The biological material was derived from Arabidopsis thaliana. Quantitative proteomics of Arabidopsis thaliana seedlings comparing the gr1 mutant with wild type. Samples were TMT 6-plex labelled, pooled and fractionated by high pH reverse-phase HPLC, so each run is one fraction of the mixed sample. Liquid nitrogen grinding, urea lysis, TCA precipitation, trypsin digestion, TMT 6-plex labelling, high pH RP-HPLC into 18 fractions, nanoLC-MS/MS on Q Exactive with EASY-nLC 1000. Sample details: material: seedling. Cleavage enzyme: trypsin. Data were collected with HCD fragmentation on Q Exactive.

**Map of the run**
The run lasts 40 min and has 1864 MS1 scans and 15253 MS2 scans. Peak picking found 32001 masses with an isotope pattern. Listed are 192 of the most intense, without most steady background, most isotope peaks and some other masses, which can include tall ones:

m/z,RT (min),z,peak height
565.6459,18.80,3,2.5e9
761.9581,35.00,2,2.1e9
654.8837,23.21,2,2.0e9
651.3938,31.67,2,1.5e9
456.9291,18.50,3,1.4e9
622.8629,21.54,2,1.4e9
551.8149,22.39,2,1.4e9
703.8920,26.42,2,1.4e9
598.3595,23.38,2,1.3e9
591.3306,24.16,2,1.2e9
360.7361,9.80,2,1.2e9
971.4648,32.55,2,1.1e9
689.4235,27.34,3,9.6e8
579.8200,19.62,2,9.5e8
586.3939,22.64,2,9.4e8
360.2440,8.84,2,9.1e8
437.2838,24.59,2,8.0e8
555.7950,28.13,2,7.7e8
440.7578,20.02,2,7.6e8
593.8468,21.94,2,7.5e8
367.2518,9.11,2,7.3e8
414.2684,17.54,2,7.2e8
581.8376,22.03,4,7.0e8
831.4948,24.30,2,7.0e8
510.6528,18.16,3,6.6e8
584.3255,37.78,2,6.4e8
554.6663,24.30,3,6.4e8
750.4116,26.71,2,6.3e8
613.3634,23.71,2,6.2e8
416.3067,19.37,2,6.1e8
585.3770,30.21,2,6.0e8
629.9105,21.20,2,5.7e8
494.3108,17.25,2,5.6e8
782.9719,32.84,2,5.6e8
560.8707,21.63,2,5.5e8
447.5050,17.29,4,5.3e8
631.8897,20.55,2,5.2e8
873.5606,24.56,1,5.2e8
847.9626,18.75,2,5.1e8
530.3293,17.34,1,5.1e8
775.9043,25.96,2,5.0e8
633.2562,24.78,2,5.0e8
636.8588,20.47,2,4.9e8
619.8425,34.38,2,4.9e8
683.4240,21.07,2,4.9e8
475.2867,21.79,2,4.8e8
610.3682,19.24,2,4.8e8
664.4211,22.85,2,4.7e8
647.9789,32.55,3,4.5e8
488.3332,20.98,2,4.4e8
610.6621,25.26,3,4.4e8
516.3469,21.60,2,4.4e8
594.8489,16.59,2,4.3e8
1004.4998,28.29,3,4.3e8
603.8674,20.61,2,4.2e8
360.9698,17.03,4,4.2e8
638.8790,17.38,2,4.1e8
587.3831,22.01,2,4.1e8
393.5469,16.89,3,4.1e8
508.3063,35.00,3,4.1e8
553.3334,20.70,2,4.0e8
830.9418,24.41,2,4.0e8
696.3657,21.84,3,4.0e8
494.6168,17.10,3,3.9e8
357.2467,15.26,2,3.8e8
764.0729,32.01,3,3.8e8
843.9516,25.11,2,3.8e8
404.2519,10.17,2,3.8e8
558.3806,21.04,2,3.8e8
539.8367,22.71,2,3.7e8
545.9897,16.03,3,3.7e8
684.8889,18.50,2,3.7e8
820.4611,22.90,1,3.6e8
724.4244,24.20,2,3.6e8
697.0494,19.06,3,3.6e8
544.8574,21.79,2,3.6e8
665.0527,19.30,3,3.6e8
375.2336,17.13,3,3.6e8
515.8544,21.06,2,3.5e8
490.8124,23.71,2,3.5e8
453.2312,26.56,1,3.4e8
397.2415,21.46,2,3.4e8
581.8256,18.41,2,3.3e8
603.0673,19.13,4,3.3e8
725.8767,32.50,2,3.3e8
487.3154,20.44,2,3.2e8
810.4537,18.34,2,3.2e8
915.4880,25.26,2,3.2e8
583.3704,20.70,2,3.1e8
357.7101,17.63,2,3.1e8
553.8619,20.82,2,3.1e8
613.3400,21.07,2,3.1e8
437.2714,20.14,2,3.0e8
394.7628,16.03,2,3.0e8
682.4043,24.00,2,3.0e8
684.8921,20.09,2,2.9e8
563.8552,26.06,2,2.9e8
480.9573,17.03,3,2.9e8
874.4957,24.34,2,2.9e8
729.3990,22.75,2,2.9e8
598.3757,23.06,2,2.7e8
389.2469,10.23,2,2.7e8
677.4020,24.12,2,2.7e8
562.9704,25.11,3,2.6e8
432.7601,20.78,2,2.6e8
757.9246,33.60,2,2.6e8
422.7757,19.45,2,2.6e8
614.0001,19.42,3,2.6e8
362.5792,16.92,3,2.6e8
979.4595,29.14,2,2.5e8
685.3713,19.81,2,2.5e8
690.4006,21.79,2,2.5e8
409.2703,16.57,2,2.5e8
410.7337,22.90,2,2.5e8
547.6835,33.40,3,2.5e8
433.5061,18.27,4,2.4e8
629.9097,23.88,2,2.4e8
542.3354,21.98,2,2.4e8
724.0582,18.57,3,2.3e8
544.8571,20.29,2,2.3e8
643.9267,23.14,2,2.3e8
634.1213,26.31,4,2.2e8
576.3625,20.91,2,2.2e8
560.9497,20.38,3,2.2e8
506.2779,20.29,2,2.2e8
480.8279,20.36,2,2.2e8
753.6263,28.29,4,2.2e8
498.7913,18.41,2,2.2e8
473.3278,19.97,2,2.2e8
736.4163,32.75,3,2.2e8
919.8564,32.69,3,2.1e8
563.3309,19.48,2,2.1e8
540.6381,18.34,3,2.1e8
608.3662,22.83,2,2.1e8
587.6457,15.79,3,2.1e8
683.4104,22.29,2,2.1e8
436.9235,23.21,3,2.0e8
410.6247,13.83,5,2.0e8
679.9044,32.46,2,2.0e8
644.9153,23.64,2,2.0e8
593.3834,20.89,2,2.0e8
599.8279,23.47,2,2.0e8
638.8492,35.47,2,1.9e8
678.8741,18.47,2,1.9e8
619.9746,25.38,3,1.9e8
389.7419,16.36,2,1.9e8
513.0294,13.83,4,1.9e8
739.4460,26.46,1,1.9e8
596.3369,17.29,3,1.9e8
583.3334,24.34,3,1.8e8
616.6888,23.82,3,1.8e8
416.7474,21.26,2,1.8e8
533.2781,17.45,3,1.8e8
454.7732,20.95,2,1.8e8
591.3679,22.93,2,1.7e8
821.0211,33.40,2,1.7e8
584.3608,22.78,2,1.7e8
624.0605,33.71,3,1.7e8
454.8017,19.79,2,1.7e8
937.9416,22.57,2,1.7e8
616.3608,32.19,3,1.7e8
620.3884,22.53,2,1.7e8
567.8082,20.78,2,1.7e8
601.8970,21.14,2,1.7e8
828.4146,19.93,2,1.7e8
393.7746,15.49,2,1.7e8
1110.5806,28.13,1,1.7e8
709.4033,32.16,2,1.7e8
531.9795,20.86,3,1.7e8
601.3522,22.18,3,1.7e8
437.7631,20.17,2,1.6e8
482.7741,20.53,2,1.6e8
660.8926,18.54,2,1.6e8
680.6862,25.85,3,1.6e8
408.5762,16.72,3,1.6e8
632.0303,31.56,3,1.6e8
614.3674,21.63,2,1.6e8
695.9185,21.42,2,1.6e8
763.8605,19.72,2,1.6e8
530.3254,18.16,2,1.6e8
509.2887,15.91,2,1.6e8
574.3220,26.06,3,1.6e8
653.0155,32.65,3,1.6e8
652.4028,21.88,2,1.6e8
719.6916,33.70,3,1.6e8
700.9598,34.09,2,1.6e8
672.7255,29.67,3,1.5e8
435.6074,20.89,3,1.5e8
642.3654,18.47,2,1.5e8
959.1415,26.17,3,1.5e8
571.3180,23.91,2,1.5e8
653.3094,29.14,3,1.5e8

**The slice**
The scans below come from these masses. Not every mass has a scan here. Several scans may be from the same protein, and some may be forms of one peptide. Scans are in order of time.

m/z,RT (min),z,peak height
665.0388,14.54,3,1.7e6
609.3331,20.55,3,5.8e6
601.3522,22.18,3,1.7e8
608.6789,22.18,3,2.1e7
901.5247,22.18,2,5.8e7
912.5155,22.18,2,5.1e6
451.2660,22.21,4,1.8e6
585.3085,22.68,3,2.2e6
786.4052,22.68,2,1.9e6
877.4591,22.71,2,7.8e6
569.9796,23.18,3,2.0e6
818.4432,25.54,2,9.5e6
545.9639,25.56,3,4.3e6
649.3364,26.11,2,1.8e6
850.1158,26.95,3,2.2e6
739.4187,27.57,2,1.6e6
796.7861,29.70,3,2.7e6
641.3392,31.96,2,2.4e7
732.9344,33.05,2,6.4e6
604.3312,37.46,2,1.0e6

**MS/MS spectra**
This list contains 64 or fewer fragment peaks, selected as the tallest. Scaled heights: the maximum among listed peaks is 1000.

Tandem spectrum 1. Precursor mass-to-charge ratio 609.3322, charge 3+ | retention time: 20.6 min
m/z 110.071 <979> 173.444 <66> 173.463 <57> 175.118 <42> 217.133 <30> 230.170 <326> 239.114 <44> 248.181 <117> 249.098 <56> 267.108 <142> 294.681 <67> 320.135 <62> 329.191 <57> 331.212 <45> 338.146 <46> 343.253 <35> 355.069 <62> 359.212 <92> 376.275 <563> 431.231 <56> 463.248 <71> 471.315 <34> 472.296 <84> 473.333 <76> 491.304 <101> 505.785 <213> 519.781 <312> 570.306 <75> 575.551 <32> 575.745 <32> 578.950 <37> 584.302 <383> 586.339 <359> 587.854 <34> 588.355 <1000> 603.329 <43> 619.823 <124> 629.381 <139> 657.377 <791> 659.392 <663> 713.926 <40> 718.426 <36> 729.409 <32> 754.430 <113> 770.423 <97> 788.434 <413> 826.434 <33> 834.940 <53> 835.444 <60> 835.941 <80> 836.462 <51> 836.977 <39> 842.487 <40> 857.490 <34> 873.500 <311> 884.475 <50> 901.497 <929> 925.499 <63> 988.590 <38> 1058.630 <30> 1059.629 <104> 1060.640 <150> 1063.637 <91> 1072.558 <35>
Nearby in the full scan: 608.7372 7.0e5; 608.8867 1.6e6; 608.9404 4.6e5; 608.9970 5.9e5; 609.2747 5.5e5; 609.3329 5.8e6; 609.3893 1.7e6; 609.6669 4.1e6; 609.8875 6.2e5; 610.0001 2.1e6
Assignments: {"y1": 376.28, "y2": 491.30, "y3": 588.36, "y3^2": 294.68, "y4": 659.39, "y5": 788.43, "y6": 925.50, "y6^2": 463.25, "y7": 1072.56, "b1": 359.21, "b2": 472.30, "b3": 586.34, "b4": 657.38, "b5": 754.43, "b6": 901.50, "b7^2": 519.78, "b8^2": 584.30, "b9^2": 619.82, "y5-18": 770.42, "b6-17": 884.48, "a4": 629.38, "a6": 873.50, "precursor-18^3": 603.33, "HE-28 internal": 239.11, "HE-18 internal": 249.10, "HE internal": 267.11, "HEA-18 internal": 320.14, "HEA internal": 338.15, "imm H": 110.07, "whole tag": 230.17}
Suggested sequence: (tmt)-ELNAPFHEAPDK(tmt) [very strong]

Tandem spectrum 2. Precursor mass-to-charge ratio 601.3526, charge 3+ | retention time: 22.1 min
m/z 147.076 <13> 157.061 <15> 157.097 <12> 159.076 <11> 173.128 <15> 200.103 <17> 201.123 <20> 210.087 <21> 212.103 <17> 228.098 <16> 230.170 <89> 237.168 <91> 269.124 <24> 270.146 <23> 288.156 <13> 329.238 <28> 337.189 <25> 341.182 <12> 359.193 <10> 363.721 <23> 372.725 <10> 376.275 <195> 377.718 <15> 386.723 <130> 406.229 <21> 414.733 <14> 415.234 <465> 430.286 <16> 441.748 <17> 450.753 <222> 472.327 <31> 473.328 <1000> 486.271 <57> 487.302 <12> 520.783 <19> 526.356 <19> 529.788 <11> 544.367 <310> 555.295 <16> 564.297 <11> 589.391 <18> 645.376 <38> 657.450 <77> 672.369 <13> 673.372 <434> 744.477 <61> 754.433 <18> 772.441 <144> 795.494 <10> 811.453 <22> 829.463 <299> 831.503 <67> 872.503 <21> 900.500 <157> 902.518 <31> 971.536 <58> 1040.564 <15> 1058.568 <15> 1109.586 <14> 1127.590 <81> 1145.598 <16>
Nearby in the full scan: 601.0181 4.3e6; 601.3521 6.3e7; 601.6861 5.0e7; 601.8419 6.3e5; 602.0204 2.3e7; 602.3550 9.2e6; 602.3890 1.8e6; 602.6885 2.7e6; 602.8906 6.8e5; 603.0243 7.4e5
Assignments: {"y1": 376.28, "y2": 473.33, "y2^2": 237.17, "y3": 544.37, "y4": 657.45, "y5": 744.48, "b1": 329.24, "b2": 430.29, "b5": 673.37, "b6": 772.44, "b7": 829.46, "b8": 900.50, "b9": 971.54, "b10": 1058.57, "b11": 1145.60, "y3-18": 526.36, "b6-18": 754.43, "b7-18": 811.45, "b10-18": 1040.56, "b11-18": 1127.59, "a5": 645.38, "a8": 872.50, "VG internal": 157.10, "TG internal": 159.08, "SL-28 internal": 173.13, "GAA internal": 200.10, "SL internal": 201.12, "SSL-18 internal": 270.15, "SSL internal": 288.16, "ASSL internal": 359.19, "whole tag": 230.17}
Suggested sequence: (tmt)-VTGGEVGAASSLAPK(tmt) [very strong]

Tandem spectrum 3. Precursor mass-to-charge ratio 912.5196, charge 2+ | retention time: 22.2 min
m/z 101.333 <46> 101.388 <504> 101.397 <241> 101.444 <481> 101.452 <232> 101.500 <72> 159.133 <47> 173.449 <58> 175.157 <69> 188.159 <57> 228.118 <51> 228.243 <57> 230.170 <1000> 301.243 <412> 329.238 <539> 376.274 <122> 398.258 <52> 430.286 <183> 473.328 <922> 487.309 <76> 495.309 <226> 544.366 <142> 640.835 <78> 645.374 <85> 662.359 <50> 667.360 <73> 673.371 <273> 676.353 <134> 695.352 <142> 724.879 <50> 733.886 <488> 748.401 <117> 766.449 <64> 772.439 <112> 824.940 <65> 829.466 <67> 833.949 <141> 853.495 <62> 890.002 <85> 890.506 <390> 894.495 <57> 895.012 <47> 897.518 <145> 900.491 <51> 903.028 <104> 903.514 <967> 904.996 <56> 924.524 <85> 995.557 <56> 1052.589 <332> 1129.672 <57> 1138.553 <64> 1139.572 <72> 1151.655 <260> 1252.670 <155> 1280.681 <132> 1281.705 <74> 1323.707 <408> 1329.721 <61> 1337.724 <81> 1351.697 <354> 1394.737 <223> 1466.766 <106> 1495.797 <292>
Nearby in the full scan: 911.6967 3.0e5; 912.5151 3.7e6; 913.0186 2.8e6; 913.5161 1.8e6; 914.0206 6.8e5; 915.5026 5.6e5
Assignments: nothing assigned
Suggested sequence: unidentified

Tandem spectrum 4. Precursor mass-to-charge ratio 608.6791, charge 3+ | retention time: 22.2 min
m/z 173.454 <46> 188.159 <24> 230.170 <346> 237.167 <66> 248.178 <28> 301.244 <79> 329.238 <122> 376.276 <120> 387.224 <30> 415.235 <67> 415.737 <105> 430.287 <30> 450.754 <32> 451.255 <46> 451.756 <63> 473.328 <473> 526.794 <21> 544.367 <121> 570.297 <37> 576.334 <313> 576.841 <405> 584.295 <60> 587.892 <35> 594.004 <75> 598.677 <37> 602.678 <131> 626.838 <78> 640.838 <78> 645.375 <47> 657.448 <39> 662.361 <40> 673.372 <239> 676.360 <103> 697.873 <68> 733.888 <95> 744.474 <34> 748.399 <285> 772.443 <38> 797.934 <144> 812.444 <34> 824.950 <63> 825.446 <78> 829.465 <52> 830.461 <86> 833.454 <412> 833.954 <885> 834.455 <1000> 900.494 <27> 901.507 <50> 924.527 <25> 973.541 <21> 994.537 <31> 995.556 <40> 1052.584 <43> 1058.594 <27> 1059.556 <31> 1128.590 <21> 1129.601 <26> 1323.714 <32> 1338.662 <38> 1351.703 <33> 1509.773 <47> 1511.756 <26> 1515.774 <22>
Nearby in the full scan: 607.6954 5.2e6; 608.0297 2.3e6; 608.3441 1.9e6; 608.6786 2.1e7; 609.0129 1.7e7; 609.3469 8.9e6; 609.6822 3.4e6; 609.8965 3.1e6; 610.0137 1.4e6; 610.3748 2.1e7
Assignments: nothing assigned
Suggested sequence: unknown

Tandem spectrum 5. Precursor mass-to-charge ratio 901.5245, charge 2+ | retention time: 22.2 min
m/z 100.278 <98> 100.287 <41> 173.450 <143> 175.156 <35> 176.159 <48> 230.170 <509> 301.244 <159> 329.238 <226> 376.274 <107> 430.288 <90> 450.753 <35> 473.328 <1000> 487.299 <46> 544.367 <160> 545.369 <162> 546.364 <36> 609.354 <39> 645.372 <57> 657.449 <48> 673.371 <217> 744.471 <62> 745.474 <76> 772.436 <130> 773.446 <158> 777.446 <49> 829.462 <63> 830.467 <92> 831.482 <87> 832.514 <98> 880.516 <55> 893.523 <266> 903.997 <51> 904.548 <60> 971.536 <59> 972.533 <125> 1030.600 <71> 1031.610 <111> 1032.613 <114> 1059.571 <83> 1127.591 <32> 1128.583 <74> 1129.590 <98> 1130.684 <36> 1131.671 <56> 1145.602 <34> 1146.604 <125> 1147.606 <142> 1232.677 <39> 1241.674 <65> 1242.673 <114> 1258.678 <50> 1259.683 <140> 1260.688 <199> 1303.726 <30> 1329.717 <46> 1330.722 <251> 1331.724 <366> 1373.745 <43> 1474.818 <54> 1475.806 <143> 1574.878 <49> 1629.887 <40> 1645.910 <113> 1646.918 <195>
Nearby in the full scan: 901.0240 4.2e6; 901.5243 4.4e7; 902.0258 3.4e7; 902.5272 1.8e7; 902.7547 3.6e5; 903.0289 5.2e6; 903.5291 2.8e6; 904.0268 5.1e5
Same neutral mass as scan 2, in a different charge state and at about the same time. Shared peaks include that scan's b7, b9, b11, y1, y2, y3, y4 and y5.
Assignments: {"y1": 376.27, "y2": 473.33, "y3": 544.37, "y4": 657.45, "y5": 744.47, "y9": 1030.60, "b1": 329.24, "b2": 430.29, "b3": 487.30, "b5": 673.37, "b6": 772.44, "b7": 829.46, "b9": 971.54, "b11": 1145.60, "b12": 1258.68, "b13": 1329.72, "y11-17": 1241.67, "b11-18": 1127.59, "a1": 301.24, "a5": 645.37, "whole tag": 230.17}
Suggested sequence: (tmt)-VTGGEVGAASSLAPK(tmt) [very strong]

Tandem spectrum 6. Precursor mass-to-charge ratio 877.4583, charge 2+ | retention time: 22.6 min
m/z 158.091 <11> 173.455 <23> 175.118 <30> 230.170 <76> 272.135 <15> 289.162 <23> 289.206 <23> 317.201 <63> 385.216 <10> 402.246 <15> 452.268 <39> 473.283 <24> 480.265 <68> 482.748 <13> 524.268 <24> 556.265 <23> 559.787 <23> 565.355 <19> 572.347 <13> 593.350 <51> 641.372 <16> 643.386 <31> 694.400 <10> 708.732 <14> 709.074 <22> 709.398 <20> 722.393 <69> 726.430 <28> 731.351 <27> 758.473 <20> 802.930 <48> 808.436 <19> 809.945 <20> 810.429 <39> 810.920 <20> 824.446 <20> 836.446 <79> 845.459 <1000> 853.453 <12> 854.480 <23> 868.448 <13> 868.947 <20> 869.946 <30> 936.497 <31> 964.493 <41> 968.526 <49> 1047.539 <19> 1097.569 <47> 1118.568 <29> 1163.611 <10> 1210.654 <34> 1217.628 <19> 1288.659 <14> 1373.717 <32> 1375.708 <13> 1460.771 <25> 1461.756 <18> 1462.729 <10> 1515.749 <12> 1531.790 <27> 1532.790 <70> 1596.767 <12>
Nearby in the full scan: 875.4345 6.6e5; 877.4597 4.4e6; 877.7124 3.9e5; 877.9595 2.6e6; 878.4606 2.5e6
Assignments: {"y1": 175.12, "y3": 289.16, "y4": 402.25, "y5": 473.28, "y6": 572.35, "y7": 643.39, "b1": 317.20, "b2": 480.27, "b3": 593.35, "b4": 722.39, "b5": 836.45, "b6": 964.49, "y1-17": 158.09, "y3-17": 272.14, "y4-17": 385.22, "y8-64": 726.43, "y9-64": 854.48, "y10-64": 968.53, "y11-64": 1097.57, "y12-64": 1210.65, "y13-64": 1373.72, "b8-64": 1118.57, "b9-64": 1217.63, "a1": 289.21, "a2": 452.27, "a3": 565.36, "a4": 694.40, "a5": 808.44, "a6": 936.50, "precursor-64^2": 845.46, "precursor-18^2": 868.45, "precursor-17^2": 868.95, "whole tag": 230.17}
Suggested sequence: (tmt)-SYLENQM(ox)AVALGGR [very strong]

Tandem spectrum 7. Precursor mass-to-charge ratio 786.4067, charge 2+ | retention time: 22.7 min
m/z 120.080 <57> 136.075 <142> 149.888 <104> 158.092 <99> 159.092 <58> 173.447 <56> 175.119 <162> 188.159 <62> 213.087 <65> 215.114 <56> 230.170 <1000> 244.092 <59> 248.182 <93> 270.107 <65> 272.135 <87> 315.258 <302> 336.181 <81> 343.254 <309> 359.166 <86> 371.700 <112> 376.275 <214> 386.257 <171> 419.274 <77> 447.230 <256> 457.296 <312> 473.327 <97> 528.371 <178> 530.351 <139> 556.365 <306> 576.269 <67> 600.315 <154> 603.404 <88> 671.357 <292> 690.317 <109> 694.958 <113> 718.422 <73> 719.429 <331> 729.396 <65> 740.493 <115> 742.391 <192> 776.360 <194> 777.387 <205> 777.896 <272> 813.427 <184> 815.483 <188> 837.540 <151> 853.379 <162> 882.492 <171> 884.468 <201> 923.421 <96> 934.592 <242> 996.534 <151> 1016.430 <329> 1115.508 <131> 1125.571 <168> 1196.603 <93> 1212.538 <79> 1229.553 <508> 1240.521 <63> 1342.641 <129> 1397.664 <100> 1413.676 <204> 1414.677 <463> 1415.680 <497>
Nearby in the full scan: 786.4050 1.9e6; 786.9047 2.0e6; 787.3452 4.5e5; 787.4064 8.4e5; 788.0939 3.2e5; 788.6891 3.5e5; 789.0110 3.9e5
Assignments: {"y1": 175.12, "y5": 447.23, "y6": 576.27, "y7": 690.32, "y8": 853.38, "y10": 1115.51, "y11": 1229.55, "b1": 343.25, "b2": 457.30, "b3": 556.37, "b4": 719.43, "b5": 882.49, "b6": 996.53, "b7": 1125.57, "b8": 1196.60, "y1-17": 158.09, "y2-17": 215.11, "y3-17": 272.14, "y4-17": 359.17, "y11-17": 1212.54, "a1": 315.26, "a3": 528.37, "precursor-17^2": 777.90, "NE internal": 244.09, "imm Y": 136.08, "whole tag": 230.17}
Suggested sequence: (tmt)-INVYYNEASGGR [very strong]

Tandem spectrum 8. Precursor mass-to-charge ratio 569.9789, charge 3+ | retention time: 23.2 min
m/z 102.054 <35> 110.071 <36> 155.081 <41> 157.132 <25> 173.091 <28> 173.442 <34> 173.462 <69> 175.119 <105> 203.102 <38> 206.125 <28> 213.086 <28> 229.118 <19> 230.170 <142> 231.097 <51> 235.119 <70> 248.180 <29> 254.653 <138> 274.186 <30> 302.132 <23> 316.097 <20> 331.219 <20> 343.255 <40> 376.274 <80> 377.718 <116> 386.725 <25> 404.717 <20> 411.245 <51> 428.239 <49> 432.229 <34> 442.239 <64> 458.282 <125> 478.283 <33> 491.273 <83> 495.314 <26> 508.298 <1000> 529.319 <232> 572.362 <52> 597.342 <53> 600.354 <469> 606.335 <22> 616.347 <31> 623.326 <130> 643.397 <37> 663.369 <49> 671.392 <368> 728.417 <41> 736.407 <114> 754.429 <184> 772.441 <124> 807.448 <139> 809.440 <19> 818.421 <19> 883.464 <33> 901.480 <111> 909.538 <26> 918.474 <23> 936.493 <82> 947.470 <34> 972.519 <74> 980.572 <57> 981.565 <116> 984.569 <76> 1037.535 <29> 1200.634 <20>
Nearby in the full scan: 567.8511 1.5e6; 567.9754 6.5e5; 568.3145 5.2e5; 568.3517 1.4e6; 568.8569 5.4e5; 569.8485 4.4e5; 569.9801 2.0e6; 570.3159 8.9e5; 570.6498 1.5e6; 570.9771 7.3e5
Assignments: {"y1": 175.12, "y2": 274.19, "y3": 411.25, "y3^2": 206.13, "y4": 508.30, "y4^2": 254.65, "y5": 623.33, "y6": 736.41, "y7": 807.45, "y8": 936.49, "y9": 1037.54, "b1": 343.26, "b2": 458.28, "b3": 529.32, "b4": 600.35, "b5": 671.39, "b6": 772.44, "b7": 901.48, "b8": 972.52, "b10": 1200.63, "y4-17": 491.27, "y8-18": 918.47, "b6-18": 754.43, "b7-18": 883.46, "a4": 572.36, "a5": 643.40, "AT-18 internal": 155.08, "AT internal": 173.09, "TE-28 internal": 203.10, "DP internal": 213.09, "LD internal": 229.12, "TE internal": 231.10, "PH internal": 235.12, "ATE internal": 302.13, "imm E": 102.05, "imm H": 110.07, "whole tag": 230.17}
Suggested sequence: (tmt)-IDAAATEALDPHVR [very strong]

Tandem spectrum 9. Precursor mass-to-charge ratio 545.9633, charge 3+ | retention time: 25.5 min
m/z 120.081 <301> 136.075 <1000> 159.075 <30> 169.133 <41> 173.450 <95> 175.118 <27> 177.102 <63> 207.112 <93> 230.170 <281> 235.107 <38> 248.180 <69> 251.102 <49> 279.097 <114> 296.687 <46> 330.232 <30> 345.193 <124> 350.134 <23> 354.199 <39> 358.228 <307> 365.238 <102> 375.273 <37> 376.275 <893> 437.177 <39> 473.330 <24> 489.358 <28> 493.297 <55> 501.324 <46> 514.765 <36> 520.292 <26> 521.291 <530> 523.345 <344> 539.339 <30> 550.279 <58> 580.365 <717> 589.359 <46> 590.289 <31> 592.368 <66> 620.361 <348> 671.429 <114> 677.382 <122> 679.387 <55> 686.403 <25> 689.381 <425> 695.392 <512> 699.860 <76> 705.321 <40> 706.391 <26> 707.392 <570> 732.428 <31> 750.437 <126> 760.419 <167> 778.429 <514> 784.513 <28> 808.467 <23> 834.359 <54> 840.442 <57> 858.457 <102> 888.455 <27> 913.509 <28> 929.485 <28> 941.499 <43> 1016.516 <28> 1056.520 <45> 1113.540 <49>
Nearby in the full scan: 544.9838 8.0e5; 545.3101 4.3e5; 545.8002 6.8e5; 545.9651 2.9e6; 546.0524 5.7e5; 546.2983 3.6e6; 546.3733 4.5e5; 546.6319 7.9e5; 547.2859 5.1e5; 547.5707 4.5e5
Assignments: {"y1": 376.28, "y2": 523.35, "y3": 580.37, "y4": 695.39, "y5": 858.46, "y6": 929.49, "y7": 1016.52, "b1": 358.23, "b2": 521.29, "b3": 620.36, "b4": 707.39, "b5": 778.43, "b6": 941.50, "b7": 1056.52, "b8": 1113.54, "y4-18": 677.38, "y5-18": 840.44, "b4-18": 689.38, "b5-18": 760.42, "a1": 330.23, "a2": 493.30, "a3": 592.37, "a5": 750.44, "SA internal": 159.08, "AY-28 internal": 207.11, "AY internal": 235.11, "YD-28 internal": 251.10, "YD internal": 279.10, "AYD internal": 350.13, "imm F": 120.08, "imm Y": 136.08, "whole tag": 230.17}
Suggested sequence: (tmt)-QYVSAYDGFK(tmt) [very strong]

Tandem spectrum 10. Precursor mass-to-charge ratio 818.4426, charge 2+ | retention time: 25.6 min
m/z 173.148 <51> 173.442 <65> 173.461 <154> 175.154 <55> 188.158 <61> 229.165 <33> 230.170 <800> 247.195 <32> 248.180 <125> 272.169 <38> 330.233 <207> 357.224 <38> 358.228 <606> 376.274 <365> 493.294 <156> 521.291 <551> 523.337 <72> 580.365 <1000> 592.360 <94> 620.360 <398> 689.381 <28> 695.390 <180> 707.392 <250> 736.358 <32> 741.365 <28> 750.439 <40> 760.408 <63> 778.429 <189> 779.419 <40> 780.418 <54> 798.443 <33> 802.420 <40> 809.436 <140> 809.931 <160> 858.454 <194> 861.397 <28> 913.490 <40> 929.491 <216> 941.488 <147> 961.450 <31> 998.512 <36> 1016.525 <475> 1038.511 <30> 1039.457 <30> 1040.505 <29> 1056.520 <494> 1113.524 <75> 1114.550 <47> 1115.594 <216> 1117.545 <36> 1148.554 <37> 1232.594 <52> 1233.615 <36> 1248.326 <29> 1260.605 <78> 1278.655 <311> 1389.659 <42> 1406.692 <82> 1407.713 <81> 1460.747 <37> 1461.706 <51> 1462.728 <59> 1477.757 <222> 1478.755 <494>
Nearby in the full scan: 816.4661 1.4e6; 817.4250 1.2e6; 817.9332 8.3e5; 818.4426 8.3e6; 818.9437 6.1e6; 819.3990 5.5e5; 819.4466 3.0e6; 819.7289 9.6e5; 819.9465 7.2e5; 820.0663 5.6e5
The same neutral mass as scan 9, in a different charge state and at about the same time. Recurring here: scan 9's b7, y1, y2, y3, y4, y5, y6 and y7.
Assignments: {"y1": 376.27, "y2": 523.34, "y3": 580.37, "y4": 695.39, "y5": 858.45, "y6": 929.49, "y7": 1016.53, "y8": 1115.59, "y9": 1278.66, "b1": 358.23, "b2": 521.29, "b3": 620.36, "b4": 707.39, "b5": 778.43, "b6": 941.49, "b7": 1056.52, "b9": 1260.61, "y7-18": 998.51, "b4-18": 689.38, "b5-18": 760.41, "b7-18": 1038.51, "a1": 330.23, "a2": 493.29, "a3": 592.36, "a5": 750.44, "a6": 913.49, "precursor-18^2": 809.44, "precursor-17^2": 809.93, "whole tag": 230.17}
Suggested sequence: (tmt)-QYVSAYDGFK(tmt) [very strong]

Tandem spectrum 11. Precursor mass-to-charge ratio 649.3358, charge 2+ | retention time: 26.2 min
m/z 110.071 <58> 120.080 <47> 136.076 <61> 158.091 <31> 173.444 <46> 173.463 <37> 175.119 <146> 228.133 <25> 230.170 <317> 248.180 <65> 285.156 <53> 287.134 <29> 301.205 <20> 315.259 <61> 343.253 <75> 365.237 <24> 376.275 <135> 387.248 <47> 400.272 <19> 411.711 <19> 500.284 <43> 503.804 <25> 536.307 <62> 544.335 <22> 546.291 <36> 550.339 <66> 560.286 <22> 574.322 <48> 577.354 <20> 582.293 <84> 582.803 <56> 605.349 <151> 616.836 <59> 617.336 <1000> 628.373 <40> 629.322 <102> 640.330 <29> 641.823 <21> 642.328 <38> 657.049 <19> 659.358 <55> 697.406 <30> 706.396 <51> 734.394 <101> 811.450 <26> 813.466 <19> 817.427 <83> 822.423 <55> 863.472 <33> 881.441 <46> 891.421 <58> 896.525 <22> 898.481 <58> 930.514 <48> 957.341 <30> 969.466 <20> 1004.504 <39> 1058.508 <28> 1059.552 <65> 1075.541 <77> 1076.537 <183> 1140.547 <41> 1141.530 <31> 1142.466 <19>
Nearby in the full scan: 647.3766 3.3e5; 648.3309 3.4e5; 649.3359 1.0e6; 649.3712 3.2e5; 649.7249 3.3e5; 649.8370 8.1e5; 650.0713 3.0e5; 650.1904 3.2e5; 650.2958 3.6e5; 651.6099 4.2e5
Assignments: {"y1": 175.12, "b1": 343.25, "b3": 605.35, "b4": 734.39, "b5": 881.44, "y1-17": 158.09, "y2-17": 287.13, "y4-64": 500.28, "y5-64": 629.32, "y7-64": 891.42, "b5-64": 817.43, "b6-64": 930.51, "b7-64": 1059.55, "a1": 315.26, "a3": 577.35, "a4": 706.40, "precursor-64^2": 617.34, "precursor-18^2": 640.33, "imm F": 120.08, "whole tag": 230.17}
Suggested sequence: (tmt)-LFDEM(ox)LER [very strong]

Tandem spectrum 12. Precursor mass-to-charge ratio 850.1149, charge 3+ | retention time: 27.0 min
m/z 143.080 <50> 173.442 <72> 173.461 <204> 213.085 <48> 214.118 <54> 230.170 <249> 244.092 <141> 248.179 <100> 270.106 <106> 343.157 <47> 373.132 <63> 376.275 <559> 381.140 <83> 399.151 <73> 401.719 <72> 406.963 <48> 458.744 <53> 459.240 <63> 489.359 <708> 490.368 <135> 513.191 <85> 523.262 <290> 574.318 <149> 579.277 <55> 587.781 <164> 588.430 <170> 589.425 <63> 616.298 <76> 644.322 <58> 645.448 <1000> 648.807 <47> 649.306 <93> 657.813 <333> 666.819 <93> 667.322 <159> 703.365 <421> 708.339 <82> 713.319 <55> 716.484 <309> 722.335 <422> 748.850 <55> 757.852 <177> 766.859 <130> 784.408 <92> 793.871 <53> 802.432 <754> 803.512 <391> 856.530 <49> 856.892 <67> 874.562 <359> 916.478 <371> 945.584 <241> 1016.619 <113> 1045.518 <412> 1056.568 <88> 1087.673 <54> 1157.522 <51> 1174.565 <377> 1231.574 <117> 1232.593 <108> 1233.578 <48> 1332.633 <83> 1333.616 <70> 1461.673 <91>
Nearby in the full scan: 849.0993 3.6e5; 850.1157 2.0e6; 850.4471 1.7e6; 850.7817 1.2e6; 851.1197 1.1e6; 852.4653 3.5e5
Assignments: {"y1": 376.28, "y2": 489.36, "y3": 588.43, "y4": 645.45, "y5": 716.48, "y6": 803.51, "y7": 874.56, "y8": 945.58, "y9": 1016.62, "y10": 1087.67, "b3": 574.32, "b4": 703.37, "b5": 802.43, "b6": 916.48, "b7": 1045.52, "b8": 1174.57, "b9": 1231.57, "b10": 1332.63, "b11": 1461.67, "y7-18": 856.53, "b5-18": 784.41, "b8-17": 1157.52, "AA internal": 143.08, "VN internal": 214.12, "NE internal": 244.09, "NEE internal": 373.13, "whole tag": 230.17}
Suggested sequence: (tmt)-AC(cam)IEVNEEGTEAAAASAGVIK(tmt) [very strong]

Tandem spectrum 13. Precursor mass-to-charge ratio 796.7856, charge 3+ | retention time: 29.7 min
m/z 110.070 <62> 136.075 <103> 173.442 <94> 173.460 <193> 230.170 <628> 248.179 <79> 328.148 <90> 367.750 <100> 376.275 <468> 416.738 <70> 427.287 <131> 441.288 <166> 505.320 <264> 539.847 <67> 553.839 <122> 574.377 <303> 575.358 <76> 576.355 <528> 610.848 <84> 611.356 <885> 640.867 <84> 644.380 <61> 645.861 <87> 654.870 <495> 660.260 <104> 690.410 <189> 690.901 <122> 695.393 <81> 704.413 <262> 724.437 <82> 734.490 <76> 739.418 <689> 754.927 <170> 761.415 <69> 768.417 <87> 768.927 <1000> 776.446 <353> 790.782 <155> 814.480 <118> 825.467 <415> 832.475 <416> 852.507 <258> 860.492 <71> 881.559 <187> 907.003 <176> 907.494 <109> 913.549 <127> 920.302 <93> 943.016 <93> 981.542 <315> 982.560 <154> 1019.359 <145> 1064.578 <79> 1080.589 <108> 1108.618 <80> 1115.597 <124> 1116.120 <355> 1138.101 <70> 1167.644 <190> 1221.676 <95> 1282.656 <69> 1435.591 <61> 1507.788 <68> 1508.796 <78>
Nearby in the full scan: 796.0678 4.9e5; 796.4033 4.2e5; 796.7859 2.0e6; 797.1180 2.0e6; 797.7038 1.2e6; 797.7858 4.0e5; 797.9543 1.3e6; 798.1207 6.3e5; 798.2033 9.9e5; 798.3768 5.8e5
Assignments: {"y1": 376.28, "y2": 505.32, "y3": 576.36, "y4": 739.42, "y5": 852.51, "y6": 981.54, "y8": 1167.64, "y9": 1282.66, "y11": 1507.79, "b2": 734.49, "b2^2": 367.75, "b3": 881.56, "b3^2": 441.29, "b5^2": 553.84, "b6^2": 611.36, "b7^2": 654.87, "b8^2": 704.41, "b9^2": 768.93, "b10^2": 825.47, "b11^2": 907.00, "b7-18^2": 645.86, "b8-18^2": 695.39, "precursor-18^3": 790.78, "imm Y": 136.08, "whole tag": 230.17, "y11 iso1": 1508.80}
Suggested sequence: (tmt)-FK(tmt)FPQDSVELYAEK(tmt) [very strong]

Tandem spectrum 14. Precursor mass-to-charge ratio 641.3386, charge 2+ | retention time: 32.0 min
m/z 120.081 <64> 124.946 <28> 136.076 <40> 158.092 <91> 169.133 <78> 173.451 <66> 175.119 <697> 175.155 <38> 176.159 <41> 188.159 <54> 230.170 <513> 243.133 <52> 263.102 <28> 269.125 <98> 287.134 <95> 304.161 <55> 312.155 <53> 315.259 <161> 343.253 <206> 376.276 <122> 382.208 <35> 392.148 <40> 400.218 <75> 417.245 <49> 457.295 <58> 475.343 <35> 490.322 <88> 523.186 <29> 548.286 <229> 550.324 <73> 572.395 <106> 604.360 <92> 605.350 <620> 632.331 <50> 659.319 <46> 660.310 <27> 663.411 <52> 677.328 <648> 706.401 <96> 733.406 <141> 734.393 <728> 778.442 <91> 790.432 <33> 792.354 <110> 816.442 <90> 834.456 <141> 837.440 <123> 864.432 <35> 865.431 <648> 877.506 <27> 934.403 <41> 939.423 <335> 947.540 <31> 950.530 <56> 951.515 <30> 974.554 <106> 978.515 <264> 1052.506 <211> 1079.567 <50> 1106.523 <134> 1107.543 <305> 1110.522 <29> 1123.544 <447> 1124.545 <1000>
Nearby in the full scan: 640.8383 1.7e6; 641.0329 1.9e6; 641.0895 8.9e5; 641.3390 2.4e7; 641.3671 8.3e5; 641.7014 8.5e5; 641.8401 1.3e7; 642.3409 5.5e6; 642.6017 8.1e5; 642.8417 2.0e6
Relative to scan 11, this peptide measures about 15.99 Da lighter. Shared peaks include that scan's b1, b3, b4 and y1. Moved by the same mass: that scan's b5 to 865.43.
Assignments: {"y1": 175.12, "y2": 304.16, "y3": 417.25, "y4": 548.29, "y5": 677.33, "y6": 792.35, "y7": 939.42, "b1": 343.25, "b2": 490.32, "b3": 605.35, "b4": 734.39, "b5": 865.43, "b6": 978.52, "y1-17": 158.09, "y2-17": 287.13, "y3-17": 400.22, "y5-18": 659.32, "a1": 315.26, "a4": 706.40, "a5": 837.44, "precursor-18^2": 632.33, "LE internal": 243.13, "FD internal": 263.10, "FDE internal": 392.15, "FDEM internal": 523.19, "imm F": 120.08, "whole tag": 230.17}
Suggested sequence: (tmt)-LFDEMLER [very strong]

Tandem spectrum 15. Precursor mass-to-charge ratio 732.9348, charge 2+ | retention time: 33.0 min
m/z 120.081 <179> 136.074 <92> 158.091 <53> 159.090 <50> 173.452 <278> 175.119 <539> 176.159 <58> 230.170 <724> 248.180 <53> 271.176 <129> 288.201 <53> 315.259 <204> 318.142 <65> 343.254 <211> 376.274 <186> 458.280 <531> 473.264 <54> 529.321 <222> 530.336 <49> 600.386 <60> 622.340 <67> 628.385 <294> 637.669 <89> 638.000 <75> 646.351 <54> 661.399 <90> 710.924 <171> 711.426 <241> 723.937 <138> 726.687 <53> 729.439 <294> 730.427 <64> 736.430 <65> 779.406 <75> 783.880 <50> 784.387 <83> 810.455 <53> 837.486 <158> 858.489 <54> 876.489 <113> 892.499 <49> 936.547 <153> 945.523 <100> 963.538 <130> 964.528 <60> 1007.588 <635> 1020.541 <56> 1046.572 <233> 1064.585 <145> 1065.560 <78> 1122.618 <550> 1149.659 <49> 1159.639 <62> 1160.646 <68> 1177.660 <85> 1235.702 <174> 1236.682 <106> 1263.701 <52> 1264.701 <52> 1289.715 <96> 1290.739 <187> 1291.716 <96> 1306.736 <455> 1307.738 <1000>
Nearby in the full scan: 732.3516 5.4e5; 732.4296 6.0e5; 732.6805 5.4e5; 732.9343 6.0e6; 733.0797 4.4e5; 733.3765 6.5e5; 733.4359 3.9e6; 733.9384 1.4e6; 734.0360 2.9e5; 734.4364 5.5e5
Assignments: {"y1": 175.12, "y2": 288.20, "y6": 736.43, "y7": 837.49, "y8": 936.55, "y9": 1007.59, "y10": 1122.62, "b1": 343.25, "b2": 458.28, "b3": 529.32, "b4": 628.39, "b5": 729.44, "b6": 876.49, "b7": 963.54, "b8": 1064.59, "b9": 1177.66, "b10": 1290.74, "y1-17": 158.09, "y2-17": 271.18, "b5-18": 711.43, "b6-18": 858.49, "b7-18": 945.52, "b8-18": 1046.57, "b9-18": 1159.64, "a1": 315.26, "precursor-18^2": 723.94, "imm F": 120.08, "whole tag": 230.17, "b9-18 iso1": 1160.65}
Suggested sequence: (tmt)-IDAVTFSTLIR [very strong]

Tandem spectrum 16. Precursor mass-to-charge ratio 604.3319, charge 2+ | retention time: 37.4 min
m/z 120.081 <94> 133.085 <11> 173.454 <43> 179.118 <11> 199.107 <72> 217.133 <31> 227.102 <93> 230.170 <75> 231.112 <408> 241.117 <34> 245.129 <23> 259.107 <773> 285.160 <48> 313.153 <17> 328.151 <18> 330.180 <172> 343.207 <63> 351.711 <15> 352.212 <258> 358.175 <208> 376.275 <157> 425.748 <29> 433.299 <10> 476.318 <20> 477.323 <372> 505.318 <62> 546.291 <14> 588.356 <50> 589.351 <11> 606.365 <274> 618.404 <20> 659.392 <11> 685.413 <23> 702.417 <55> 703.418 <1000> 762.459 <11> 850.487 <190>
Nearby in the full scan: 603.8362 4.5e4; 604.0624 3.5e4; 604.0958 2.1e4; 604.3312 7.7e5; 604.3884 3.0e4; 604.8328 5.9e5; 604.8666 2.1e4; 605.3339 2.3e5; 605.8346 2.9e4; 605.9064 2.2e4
Assignments: nothing assigned
Suggested sequence: not identified

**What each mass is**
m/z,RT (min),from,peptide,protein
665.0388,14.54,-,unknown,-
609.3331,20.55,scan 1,(tmt)-ELNAPFHEAPDK(tmt),P67
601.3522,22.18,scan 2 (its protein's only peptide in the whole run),(tmt)-VTGGEVGAASSLAPK(tmt),RPL12A (or a close relative) (rests on one peptide)
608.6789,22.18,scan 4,unknown,-
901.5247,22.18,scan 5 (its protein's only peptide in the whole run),(tmt)-VTGGEVGAASSLAPK(tmt),RPL12A (or a close relative) (rests on one peptide)
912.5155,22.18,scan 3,unknown,-
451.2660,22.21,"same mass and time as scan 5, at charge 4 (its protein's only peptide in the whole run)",(tmt)-VTGGEVGAASSLAPK(tmt),RPL12A (or a close relative) (rests on one peptide)
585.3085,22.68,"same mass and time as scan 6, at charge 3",(tmt)-SYLENQM(ox)AVALGGR,FTSH1 (or a close relative)
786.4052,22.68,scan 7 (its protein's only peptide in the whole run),(tmt)-INVYYNEASGGR,TUBB5 (or a close relative) (rests on one peptide)
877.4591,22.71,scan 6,(tmt)-SYLENQM(ox)AVALGGR,FTSH1 (or a close relative)
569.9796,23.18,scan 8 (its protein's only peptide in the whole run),(tmt)-IDAAATEALDPHVR,SE (rests on one peptide)
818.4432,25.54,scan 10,(tmt)-QYVSAYDGFK(tmt),At1g47710
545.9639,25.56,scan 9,(tmt)-QYVSAYDGFK(tmt),At1g47710
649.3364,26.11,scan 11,(tmt)-LFDEM(ox)LER,P67
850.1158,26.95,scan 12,(tmt)-AC(cam)IEVNEEGTEAAAASAGVIK(tmt),At1g47710
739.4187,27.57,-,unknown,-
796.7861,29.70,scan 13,(tmt)-FK(tmt)FPQDSVELYAEK(tmt),RPS3C
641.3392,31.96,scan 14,(tmt)-LFDEMLER,P67
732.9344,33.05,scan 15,(tmt)-IDAVTFSTLIR,P67
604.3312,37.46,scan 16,unknown,-

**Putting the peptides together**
- Scans 1, 11, 14 and 15: 3 peptides of Pentatricopeptide repeat-containing protein At4g16390, chloroplastic (P67, Q8GWE0). These scans cover residues 197-204, 278-288 and 665-676 of its 702 residues.
- Scans 9, 10 and 12: 2 peptides of Serpin-ZX (At1g47710, Q9S7T8). These scans cover residues 210-219 and 329-349 of its 391 residues.